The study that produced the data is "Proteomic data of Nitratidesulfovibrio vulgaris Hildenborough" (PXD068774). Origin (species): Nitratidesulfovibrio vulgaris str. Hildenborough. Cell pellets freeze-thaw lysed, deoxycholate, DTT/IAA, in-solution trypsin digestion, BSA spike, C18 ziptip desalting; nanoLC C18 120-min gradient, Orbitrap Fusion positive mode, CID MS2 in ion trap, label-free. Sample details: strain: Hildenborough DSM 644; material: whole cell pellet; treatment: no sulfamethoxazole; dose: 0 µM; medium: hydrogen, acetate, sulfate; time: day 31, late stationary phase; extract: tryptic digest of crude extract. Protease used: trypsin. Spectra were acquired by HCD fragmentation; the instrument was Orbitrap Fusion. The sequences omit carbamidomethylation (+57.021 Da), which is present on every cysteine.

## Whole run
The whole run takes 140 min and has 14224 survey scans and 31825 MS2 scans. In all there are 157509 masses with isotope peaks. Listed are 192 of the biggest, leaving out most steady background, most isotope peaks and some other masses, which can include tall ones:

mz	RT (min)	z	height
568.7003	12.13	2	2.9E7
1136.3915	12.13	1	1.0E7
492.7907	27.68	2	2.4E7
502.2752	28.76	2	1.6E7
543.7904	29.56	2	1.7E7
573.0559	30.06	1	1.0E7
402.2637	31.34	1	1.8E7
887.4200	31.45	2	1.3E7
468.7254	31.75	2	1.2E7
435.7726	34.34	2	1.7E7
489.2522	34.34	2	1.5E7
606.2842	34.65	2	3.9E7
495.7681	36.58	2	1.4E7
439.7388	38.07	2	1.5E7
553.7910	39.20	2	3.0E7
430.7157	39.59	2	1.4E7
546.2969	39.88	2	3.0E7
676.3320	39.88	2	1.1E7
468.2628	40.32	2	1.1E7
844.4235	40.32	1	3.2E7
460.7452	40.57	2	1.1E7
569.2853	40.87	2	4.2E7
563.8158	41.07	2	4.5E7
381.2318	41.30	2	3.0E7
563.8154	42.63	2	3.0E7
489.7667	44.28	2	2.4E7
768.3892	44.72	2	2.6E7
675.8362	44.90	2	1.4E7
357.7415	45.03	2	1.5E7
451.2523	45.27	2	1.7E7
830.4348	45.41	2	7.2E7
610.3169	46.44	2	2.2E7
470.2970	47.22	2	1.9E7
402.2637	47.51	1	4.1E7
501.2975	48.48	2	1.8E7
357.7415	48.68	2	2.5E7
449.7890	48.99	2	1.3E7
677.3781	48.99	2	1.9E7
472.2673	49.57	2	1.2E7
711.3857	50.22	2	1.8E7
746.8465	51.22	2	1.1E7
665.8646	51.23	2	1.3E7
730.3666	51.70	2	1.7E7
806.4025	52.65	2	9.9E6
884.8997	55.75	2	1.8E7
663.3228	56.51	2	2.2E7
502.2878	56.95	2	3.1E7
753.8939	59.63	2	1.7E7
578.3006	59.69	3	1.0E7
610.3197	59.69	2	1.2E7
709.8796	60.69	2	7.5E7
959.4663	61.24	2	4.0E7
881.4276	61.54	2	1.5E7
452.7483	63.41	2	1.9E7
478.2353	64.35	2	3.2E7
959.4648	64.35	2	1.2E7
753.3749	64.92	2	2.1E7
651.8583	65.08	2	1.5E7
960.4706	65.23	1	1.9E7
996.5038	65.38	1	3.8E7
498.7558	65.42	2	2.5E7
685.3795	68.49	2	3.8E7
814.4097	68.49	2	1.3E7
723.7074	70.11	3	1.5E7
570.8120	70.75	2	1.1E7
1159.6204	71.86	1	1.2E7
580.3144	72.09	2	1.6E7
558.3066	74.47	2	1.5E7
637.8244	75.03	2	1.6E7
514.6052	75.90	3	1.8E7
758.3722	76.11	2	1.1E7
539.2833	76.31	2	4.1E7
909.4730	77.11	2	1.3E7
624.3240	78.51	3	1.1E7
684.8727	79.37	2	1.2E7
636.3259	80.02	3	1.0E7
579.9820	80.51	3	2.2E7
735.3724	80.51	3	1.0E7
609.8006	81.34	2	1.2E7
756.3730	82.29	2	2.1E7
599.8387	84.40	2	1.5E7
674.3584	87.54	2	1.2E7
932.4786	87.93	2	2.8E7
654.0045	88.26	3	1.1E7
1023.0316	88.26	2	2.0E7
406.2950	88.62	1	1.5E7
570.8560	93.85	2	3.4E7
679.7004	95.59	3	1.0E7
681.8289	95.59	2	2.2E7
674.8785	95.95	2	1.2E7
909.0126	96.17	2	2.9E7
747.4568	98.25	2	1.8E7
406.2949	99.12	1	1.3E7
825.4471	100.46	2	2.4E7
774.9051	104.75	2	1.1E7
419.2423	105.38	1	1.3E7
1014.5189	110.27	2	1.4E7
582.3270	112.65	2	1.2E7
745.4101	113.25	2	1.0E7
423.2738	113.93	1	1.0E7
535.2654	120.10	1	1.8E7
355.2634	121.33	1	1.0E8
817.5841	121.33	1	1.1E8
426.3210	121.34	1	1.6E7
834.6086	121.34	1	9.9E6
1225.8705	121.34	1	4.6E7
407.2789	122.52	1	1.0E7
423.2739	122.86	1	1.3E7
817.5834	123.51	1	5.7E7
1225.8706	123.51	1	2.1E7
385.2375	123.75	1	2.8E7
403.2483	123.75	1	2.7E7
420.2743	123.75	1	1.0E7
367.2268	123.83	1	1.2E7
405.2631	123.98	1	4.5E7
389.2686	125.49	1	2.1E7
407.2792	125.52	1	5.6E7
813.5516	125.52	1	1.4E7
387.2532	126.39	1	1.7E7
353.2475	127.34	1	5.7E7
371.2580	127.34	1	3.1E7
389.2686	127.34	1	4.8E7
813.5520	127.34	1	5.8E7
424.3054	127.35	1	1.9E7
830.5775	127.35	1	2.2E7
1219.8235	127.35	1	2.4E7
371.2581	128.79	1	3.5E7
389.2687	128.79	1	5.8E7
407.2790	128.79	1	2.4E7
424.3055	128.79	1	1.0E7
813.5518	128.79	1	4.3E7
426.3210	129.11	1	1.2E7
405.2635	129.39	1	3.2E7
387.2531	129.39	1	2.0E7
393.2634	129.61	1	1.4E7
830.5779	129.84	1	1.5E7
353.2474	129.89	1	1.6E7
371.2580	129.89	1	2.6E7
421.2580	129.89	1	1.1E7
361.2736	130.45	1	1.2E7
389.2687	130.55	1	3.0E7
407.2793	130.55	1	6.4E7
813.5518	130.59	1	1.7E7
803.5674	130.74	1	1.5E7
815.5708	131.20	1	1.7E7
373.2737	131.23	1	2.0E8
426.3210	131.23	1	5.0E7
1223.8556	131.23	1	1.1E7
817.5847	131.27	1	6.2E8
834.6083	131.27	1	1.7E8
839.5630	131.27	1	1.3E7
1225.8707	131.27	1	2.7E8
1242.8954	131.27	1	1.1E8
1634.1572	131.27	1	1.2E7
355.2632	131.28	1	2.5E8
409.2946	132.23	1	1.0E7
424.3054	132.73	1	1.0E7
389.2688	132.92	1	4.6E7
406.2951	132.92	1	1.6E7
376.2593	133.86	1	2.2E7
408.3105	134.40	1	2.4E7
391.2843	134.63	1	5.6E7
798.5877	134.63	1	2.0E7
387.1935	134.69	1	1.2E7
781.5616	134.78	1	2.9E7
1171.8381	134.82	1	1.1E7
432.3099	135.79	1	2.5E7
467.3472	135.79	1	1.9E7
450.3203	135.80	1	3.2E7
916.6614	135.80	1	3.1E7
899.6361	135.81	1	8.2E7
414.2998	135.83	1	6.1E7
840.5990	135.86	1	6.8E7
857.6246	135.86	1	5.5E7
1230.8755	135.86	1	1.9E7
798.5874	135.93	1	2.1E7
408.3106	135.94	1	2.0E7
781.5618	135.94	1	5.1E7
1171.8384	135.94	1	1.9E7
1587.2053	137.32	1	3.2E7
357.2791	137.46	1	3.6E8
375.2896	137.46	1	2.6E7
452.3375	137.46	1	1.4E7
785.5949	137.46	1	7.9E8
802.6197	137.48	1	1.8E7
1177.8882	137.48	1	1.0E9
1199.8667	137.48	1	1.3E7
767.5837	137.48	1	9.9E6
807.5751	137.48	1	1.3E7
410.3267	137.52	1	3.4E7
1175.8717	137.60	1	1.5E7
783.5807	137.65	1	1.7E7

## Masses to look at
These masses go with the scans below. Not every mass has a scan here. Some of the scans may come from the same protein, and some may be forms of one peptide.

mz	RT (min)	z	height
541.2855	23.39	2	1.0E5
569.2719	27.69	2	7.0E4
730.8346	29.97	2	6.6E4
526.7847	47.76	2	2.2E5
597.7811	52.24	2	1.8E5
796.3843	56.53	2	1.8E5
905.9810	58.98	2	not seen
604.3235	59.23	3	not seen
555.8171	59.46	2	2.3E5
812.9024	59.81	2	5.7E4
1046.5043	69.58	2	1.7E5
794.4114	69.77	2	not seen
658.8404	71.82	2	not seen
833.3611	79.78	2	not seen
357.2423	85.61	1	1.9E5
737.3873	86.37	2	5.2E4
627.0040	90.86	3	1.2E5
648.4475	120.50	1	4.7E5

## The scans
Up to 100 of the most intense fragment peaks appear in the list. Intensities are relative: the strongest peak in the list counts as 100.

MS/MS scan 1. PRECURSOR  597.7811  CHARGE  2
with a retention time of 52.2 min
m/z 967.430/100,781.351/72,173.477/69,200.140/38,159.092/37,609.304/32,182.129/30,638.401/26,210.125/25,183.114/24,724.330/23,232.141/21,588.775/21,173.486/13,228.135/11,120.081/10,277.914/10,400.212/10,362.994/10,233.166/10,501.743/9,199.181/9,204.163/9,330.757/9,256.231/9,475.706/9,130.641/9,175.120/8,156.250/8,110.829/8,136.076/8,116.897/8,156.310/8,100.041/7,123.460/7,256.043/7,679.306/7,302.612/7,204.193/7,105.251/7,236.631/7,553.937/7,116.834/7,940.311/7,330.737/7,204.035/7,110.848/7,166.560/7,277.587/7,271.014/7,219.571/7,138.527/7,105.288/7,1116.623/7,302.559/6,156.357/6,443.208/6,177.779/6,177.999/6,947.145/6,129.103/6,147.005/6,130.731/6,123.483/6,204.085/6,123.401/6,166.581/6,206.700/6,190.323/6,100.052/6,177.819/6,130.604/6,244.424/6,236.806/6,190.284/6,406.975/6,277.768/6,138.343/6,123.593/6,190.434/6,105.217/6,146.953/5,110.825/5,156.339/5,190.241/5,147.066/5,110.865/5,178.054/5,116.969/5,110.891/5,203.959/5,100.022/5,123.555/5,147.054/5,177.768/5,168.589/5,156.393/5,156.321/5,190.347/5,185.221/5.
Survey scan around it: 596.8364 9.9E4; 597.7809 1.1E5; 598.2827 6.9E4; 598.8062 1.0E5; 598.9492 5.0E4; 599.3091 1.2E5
Ions assigned:
175.120 → y1
232.141 → y2
609.304 → y5
724.330 → y6
781.351 → y7
967.430 → y8
228.135 → b2
475.706 → y8-NH3++
210.125 → b2-H2O
200.140 → a2
588.775 → parent-H2O++
120.081 → Imm-F
159.092 → Imm-W
Best match: QVWGDTFEGR (0.99)

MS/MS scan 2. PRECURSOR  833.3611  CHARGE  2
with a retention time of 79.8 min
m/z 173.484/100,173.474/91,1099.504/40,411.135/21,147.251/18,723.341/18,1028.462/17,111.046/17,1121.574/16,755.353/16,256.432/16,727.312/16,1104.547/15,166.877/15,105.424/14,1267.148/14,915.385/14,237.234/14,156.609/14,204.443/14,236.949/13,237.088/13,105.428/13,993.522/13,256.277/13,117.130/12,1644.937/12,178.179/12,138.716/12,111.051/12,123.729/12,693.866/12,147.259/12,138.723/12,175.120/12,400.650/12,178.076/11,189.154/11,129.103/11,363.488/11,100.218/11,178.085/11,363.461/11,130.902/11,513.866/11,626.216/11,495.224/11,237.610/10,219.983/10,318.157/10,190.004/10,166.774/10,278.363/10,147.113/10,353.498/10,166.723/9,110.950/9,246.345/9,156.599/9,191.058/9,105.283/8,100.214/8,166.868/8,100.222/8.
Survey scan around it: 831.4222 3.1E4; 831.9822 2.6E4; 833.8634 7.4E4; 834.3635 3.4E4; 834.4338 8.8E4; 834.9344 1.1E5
Ions assigned:
175.120 → y1
755.353 → y6
915.385 → y7
1028.462 → y8
1099.504 → y9
129.103 → a2
Best match: GVSYCALCDGNFFR (0.90)

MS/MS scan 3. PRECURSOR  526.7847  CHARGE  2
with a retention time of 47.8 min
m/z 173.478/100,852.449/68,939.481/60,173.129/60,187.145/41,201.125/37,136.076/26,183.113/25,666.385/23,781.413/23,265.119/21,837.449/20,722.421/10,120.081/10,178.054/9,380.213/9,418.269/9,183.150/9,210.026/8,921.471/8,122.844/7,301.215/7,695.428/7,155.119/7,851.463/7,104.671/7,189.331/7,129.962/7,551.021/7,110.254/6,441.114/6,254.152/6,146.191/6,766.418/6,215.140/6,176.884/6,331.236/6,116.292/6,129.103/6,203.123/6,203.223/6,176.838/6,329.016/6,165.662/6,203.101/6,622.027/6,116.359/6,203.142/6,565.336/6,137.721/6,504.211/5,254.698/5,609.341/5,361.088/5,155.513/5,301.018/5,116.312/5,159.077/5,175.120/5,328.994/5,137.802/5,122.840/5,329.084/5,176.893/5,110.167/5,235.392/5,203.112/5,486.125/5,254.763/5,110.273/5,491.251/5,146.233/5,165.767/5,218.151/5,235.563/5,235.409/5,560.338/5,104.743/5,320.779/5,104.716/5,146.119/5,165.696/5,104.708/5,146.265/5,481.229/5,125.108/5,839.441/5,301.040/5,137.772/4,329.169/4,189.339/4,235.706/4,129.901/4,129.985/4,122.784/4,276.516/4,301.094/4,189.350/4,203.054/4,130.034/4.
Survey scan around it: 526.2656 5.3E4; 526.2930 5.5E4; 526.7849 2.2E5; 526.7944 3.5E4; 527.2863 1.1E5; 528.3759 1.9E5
Ions assigned:
218.151 → y2
331.236 → y3
418.269 → y4
565.336 → y5
666.385 → y6
781.413 → y7
852.449 → y8
939.481 → y9
201.125 → b2
129.103 → y1-H2O
921.471 → y9-H2O
183.113 → b2-H2O
254.152 → b3-H2O
173.129 → a2
120.081 → Imm-F
Best match: LSADTFSLAK (0.99)

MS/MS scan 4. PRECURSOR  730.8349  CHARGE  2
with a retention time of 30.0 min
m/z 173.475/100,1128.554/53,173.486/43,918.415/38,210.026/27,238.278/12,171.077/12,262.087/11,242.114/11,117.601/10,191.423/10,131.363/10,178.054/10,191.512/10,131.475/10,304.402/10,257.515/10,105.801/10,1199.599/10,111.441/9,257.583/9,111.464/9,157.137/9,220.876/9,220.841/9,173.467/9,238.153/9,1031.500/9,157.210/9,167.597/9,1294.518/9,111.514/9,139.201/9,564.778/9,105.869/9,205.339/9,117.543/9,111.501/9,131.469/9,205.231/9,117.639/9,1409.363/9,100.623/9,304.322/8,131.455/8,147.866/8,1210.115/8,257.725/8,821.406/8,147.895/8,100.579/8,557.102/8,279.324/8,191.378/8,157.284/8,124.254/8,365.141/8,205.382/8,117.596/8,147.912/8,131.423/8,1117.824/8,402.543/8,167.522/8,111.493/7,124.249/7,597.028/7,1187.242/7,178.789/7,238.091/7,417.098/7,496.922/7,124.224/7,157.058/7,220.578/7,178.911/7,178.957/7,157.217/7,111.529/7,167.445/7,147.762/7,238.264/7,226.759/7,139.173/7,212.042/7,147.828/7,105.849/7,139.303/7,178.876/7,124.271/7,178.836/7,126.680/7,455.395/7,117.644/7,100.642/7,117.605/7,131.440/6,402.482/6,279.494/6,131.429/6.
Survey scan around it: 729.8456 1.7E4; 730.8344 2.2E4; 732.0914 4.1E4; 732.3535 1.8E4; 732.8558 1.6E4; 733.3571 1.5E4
Ions assigned:
918.415 → y9
1031.500 → y10
1128.554 → y11
564.778 → y11++
1199.599 → y12
262.087 → b2
Best match: TCAPLGAECPTAGR (0.90)

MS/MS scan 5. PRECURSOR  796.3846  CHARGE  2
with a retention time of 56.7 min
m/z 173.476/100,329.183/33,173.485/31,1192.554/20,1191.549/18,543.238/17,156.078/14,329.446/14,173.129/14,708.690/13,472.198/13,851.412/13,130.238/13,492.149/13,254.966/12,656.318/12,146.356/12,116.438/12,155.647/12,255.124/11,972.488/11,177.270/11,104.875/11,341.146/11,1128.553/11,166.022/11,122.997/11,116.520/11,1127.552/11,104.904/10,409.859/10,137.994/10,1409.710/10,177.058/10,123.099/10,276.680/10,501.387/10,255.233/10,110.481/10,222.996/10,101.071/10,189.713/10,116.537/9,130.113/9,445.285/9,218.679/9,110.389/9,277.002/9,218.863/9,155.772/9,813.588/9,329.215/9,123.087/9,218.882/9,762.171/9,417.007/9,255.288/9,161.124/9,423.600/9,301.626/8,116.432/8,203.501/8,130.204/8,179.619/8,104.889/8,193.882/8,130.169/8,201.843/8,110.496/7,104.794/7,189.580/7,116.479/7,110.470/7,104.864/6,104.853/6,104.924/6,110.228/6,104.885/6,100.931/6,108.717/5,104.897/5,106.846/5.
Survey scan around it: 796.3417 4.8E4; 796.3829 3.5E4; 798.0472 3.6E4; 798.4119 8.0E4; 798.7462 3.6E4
Ions assigned: no assignments
Best match: none found

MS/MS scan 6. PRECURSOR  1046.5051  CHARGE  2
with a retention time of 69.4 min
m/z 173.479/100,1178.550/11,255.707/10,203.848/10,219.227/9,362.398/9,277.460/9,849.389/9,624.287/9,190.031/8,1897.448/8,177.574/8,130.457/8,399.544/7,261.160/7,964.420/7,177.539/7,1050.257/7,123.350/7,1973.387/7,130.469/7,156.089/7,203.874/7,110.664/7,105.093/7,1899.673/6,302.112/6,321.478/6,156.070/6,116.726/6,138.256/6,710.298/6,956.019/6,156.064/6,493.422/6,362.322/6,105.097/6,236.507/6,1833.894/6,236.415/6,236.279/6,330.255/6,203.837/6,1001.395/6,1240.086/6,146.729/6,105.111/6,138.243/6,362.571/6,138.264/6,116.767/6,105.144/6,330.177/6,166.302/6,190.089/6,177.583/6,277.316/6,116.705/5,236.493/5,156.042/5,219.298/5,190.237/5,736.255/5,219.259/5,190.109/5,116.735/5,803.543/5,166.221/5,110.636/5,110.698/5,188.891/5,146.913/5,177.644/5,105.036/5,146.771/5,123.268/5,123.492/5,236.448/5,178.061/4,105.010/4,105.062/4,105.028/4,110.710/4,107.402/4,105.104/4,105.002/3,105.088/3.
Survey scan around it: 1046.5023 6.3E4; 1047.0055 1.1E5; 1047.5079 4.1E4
Ions assigned:
849.389 → y7
964.420 → y8
1178.550 → y10
261.160 → b2
Best match: LFVDGPEGVTIDQCAEVSR (0.60) or other (0.40)

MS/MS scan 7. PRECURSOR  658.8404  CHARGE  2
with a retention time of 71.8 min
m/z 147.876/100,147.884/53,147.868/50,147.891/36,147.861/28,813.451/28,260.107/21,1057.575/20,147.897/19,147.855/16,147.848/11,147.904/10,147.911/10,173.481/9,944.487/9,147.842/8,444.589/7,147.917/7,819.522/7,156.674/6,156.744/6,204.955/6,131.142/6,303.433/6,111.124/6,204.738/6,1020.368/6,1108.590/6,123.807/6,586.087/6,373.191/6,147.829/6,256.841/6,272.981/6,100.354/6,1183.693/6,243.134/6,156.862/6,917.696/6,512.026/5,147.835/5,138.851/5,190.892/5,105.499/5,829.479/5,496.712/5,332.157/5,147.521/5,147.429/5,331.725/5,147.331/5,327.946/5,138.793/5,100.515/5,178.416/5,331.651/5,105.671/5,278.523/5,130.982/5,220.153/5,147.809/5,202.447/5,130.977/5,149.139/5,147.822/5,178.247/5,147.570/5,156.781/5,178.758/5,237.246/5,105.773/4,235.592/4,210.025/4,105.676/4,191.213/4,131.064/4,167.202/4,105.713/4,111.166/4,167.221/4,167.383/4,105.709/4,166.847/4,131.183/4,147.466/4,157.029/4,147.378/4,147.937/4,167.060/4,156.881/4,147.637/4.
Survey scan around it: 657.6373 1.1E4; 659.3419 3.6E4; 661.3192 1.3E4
Ions assigned:
813.451 → y7
944.487 → y8
1057.575 → y9
260.107 → b2
373.191 → b3
Best match: VCIMPDIDVVR (0.90)

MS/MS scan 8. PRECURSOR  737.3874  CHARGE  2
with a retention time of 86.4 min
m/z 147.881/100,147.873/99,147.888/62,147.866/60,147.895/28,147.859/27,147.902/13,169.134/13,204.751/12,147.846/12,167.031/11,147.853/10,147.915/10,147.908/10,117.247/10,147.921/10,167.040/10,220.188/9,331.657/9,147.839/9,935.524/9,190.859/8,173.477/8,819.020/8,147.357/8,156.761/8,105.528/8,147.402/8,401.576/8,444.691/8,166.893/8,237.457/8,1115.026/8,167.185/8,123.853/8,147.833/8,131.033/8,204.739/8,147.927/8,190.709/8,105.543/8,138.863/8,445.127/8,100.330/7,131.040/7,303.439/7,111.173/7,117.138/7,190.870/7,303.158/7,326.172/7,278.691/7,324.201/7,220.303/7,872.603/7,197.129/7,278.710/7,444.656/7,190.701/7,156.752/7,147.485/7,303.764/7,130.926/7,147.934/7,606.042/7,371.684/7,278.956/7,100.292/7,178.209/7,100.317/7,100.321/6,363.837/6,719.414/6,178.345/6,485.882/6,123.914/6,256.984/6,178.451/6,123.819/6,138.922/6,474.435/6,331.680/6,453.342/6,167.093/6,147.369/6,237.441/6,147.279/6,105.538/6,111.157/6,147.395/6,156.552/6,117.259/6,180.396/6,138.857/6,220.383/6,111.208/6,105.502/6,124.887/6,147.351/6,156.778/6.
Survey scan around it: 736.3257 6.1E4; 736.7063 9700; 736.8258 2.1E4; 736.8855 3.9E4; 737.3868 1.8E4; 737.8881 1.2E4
Ions assigned: no assignments
Best match: none found

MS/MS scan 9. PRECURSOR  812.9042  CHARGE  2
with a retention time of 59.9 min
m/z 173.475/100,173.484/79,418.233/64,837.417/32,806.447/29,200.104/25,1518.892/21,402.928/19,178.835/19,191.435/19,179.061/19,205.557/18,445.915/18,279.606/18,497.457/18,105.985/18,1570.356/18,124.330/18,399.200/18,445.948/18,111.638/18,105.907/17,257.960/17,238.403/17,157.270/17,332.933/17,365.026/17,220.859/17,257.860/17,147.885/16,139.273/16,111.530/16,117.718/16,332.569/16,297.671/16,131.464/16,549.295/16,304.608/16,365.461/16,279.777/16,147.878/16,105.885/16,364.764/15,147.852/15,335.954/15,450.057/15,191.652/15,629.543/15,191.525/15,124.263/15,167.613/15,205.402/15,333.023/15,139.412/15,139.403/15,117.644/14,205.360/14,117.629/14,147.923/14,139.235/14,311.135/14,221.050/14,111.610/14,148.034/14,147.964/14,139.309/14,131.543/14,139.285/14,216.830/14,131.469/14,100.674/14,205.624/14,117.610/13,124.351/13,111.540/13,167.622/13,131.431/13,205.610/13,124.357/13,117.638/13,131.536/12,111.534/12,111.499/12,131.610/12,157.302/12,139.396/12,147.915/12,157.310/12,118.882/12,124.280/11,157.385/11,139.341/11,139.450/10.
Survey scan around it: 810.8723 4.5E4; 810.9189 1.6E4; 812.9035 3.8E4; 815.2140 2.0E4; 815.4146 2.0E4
Ions assigned:
418.233 → y4
837.417 → y8
200.104 → b2
399.200 → b4
311.135 → b3-NH3
Best match: AQQAFELSFNAPSSK (0.90)

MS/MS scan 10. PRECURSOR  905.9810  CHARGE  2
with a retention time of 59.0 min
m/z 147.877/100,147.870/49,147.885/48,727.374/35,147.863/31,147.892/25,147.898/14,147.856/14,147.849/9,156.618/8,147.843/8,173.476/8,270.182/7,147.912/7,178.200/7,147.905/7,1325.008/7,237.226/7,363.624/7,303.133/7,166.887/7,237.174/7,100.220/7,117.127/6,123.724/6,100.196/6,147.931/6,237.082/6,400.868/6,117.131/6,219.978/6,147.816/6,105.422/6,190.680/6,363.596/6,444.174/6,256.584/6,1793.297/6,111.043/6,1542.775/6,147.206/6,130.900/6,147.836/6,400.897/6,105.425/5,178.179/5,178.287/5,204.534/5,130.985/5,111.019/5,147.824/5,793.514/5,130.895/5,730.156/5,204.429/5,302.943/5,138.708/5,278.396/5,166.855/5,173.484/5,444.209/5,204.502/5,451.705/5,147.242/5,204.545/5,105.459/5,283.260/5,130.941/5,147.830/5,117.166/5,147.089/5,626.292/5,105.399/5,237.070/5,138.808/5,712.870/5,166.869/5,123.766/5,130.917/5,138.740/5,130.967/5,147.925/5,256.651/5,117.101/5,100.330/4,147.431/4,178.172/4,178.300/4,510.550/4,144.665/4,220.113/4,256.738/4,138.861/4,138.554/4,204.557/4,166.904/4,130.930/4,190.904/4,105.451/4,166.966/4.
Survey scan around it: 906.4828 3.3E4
Ions assigned:
727.374 → y7
270.182 → b3
Best match: VAVISTGDELVPADATPR (0.60) or other (0.40)

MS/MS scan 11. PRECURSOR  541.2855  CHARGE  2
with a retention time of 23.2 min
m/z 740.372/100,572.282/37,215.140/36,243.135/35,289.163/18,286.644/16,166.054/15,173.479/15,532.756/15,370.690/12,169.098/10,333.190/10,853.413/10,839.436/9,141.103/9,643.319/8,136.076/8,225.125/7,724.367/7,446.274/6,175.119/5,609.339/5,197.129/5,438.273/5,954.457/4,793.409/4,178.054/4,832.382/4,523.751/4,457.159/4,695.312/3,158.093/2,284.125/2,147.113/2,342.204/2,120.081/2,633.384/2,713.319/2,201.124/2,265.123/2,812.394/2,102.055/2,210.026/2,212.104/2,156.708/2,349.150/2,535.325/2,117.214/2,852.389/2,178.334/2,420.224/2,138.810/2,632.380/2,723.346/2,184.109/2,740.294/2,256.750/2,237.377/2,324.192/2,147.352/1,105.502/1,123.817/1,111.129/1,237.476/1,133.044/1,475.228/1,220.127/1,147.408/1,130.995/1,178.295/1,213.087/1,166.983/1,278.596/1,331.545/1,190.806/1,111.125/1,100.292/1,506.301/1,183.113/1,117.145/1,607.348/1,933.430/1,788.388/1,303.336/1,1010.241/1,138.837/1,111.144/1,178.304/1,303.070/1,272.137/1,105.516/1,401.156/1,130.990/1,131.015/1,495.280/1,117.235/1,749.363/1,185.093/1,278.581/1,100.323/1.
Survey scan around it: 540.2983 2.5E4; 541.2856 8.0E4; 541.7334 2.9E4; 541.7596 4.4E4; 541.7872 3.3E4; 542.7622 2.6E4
Ions assigned:
175.119 → y1
289.163 → y2
475.228 → y4
572.282 → y5
286.644 → y5++
643.319 → y6
740.372 → y7
370.690 → y7++
839.436 → y8
420.224 → y8++
243.135 → b2
342.204 → b3
607.348 → b6
793.409 → b8
158.093 → y1-NH3
272.137 → y2-NH3
723.346 → y7-NH3
225.125 → b2-H2O
324.192 → b3-H2O
102.055 → a1
215.140 → a2
141.103 → internal PA-CO
169.098 → internal PA
197.129 → internal VP
284.125 → internal PAD
Best match: EIVPAPADNR (0.99)
Likely co-fragmented peptide: QTEDYITGR, charge 2, m/z 541.76; its peaks: y3 333.190, y4 446.274, y5 609.339, y6 724.367, y7 853.413, y8 954.457

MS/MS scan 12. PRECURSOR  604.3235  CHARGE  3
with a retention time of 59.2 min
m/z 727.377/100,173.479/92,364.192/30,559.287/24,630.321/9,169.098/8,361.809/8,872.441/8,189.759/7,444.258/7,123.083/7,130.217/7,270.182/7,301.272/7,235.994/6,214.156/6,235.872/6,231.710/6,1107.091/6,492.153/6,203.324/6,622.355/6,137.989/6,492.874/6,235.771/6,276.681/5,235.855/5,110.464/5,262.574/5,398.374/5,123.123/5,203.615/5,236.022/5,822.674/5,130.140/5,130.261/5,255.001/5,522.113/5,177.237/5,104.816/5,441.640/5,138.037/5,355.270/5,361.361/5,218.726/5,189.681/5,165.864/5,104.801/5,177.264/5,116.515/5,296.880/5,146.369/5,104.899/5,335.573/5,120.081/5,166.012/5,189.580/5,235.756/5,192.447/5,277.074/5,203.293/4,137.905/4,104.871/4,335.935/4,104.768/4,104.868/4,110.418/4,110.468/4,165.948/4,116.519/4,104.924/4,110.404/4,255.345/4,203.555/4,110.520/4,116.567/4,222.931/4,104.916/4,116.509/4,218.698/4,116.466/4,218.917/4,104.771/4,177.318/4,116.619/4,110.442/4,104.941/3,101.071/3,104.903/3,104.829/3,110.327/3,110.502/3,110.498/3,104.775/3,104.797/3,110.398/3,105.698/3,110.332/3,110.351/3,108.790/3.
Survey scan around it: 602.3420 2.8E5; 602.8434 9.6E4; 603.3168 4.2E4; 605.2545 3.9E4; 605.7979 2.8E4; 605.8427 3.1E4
Ions assigned:
444.258 → y4
559.287 → y5
630.321 → y6
727.377 → y7
364.192 → y7++
270.182 → b3
872.441 → b9
Best match: VAVISTGDELVPADATPR (0.90)

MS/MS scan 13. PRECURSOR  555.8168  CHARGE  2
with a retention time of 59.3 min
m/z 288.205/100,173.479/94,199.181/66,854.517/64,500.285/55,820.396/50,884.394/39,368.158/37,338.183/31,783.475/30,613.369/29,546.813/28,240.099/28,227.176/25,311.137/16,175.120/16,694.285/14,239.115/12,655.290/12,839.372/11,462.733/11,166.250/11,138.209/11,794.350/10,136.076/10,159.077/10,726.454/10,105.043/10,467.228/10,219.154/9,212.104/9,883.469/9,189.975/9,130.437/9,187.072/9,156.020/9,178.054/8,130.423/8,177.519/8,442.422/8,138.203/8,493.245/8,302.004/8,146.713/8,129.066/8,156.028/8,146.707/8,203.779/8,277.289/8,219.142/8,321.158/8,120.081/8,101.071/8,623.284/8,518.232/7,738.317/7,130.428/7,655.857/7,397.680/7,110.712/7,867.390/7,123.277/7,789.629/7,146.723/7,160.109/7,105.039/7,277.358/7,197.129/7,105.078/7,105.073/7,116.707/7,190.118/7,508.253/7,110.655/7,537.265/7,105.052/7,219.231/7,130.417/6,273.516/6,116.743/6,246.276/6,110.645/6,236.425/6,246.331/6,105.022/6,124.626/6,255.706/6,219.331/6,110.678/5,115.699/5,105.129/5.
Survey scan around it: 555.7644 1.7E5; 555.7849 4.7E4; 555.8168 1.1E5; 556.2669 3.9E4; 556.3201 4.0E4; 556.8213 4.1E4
Ions assigned:
175.120 → y1
288.205 → y2
500.285 → y4
613.369 → y5
726.454 → y6
783.475 → y7
854.517 → y8
239.115 → b2-H2O
240.099 → b2-NH3
311.137 → b3-NH3
368.158 → b4-NH3
101.071 → a1
546.813 → parent-H2O++
Best match: QQAGLLPDLR (0.99)

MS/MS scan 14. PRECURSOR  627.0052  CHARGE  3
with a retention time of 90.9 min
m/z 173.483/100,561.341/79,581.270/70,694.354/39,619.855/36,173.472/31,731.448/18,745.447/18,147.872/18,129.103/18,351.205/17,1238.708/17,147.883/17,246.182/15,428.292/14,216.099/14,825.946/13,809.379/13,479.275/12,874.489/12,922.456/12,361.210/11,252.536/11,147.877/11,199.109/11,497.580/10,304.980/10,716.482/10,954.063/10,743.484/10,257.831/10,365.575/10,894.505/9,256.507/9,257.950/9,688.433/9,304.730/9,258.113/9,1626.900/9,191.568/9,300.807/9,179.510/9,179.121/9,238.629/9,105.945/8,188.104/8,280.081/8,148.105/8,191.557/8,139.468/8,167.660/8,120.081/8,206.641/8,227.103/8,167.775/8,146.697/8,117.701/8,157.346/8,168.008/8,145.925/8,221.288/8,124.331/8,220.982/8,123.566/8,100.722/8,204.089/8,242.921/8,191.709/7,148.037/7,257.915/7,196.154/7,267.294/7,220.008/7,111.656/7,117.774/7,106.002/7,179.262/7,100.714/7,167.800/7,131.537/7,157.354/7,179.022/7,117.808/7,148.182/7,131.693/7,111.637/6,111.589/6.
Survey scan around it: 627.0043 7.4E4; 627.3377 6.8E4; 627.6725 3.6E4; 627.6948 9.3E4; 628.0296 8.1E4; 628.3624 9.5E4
Ions assigned:
351.205 → y3
561.341 → y5
731.448 → y7
479.275 → y9++
825.946 → y15++
694.354 → b6
809.379 → b7
922.456 → b8
129.103 → y1-H2O
120.081 → Imm-F
Best match: LDPRPDDLPEAVPLFGK (0.90)
Likely co-fragmented peptide: NTSLKVPPGIEGTIIDVK, charge 3, m/z 627.70; its peaks: b2 216.099, y2 246.182, y3 361.210, y7 745.447, y8 874.489, b9 894.505, y12 1238.708

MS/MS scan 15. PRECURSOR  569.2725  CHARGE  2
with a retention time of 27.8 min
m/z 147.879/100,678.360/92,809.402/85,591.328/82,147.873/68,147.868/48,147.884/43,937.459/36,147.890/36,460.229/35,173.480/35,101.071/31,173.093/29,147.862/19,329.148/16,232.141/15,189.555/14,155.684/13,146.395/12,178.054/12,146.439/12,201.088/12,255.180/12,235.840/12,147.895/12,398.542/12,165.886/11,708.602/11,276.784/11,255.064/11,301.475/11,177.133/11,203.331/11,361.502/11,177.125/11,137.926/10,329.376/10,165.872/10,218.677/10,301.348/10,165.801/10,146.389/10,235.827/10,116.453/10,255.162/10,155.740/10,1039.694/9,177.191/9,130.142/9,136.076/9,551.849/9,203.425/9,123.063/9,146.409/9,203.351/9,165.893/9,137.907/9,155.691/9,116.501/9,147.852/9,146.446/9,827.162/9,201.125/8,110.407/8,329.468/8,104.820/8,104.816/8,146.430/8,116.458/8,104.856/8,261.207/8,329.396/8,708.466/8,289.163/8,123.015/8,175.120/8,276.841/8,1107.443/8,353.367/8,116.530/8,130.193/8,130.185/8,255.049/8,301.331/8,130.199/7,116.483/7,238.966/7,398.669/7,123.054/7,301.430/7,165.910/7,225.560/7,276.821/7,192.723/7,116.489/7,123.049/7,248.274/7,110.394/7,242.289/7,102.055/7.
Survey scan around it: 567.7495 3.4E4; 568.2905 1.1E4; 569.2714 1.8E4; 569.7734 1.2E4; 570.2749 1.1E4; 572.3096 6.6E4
Ions assigned:
175.120 → y1
232.141 → y2
591.328 → y5
678.360 → y6
809.402 → y7
937.459 → y8
201.088 → b2
329.148 → b3
460.229 → y8-H2O++
173.093 → a2
101.071 → Imm-Q
102.055 → Imm-E
136.076 → Imm-Y
Best match: AEQMSPYVGR (0.99)

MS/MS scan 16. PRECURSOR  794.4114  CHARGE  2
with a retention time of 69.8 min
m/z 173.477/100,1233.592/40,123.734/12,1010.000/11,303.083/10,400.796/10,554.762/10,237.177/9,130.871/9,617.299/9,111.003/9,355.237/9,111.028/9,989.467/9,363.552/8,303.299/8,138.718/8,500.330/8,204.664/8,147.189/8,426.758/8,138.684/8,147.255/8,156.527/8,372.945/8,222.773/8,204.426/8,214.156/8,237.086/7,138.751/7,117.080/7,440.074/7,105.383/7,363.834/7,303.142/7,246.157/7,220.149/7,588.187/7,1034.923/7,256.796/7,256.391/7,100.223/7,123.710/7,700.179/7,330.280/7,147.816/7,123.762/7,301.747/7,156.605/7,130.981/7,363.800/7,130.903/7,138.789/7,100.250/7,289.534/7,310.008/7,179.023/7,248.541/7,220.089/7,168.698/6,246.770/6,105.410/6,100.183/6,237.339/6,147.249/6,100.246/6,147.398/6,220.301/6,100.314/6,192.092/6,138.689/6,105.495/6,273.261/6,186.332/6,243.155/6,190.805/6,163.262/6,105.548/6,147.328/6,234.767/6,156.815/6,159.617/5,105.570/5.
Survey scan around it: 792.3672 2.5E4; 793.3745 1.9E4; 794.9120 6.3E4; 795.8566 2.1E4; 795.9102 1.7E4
Ions assigned:
246.157 → y2
989.467 → y9
1233.592 → y11
617.299 → y11++
355.237 → b3
214.156 → a2
Best match: QLLPFTEQAAQDAR (0.60) or other (0.40)

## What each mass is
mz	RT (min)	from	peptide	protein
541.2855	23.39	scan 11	EIVPAPADNR	trxB-2
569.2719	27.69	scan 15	AEQMSPYVGR	rimP
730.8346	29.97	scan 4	TCAPLGAECPTAGR	Molybdopterin molybdenumtransferase (Q72DH8)
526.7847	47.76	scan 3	LSADTFSLAK	pyrB
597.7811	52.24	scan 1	QVWGDTFEGR	pyrB
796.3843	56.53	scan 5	unknown	-
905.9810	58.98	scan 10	VAVISTGDELVPADATPR (uncertain)	Molybdopterin molybdenumtransferase (Q72DH8), if the peptide is right
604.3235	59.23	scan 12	VAVISTGDELVPADATPR	Molybdopterin molybdenumtransferase (Q72DH8)
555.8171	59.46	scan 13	QQAGLLPDLR	pyrB
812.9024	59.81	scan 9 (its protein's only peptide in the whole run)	AQQAFELSFNAPSSK	Lipoprotein, putative (Q72B78) (rests on one peptide)
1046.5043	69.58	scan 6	LFVDGPEGVTIDQCAEVSR (uncertain)	rimP, if the peptide is right
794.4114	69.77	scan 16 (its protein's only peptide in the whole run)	QLLPFTEQAAQDAR (uncertain)	Lipoprotein, NLP/P60 family (Q72DN3), if the peptide is right (rests on one peptide)
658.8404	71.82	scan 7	VCIMPDIDVVR	trxB-2
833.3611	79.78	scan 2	GVSYCALCDGNFFR	trxB-2
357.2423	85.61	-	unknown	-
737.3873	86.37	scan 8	unknown	-
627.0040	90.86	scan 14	LDPRPDDLPEAVPLFGK	Molybdopterin molybdenumtransferase (Q72DH8)
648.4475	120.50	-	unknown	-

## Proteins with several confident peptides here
- Scans 1, 3 and 13: 3 peptides of Aspartate carbamoyltransferase catalytic subunit (pyrB, Q727F4). These scans cover residues 76-85, 155-164 and 236-245 of its 317 residues.
- Scans 2, 7 and 11: 3 peptides of Thioredoxin-disulfide reductase (trxB-2, Q72B02). These scans cover residues 84-93, 129-142 and 188-198 of its 307 residues.
- Scans 4, 12 and 14: 3 peptides of Molybdopterin molybdenumtransferase (DVU_0951, Q72DH8). These scans cover residues 20-33, 214-231 and 392-408 of its 445 residues. Scan 10 may belong here too.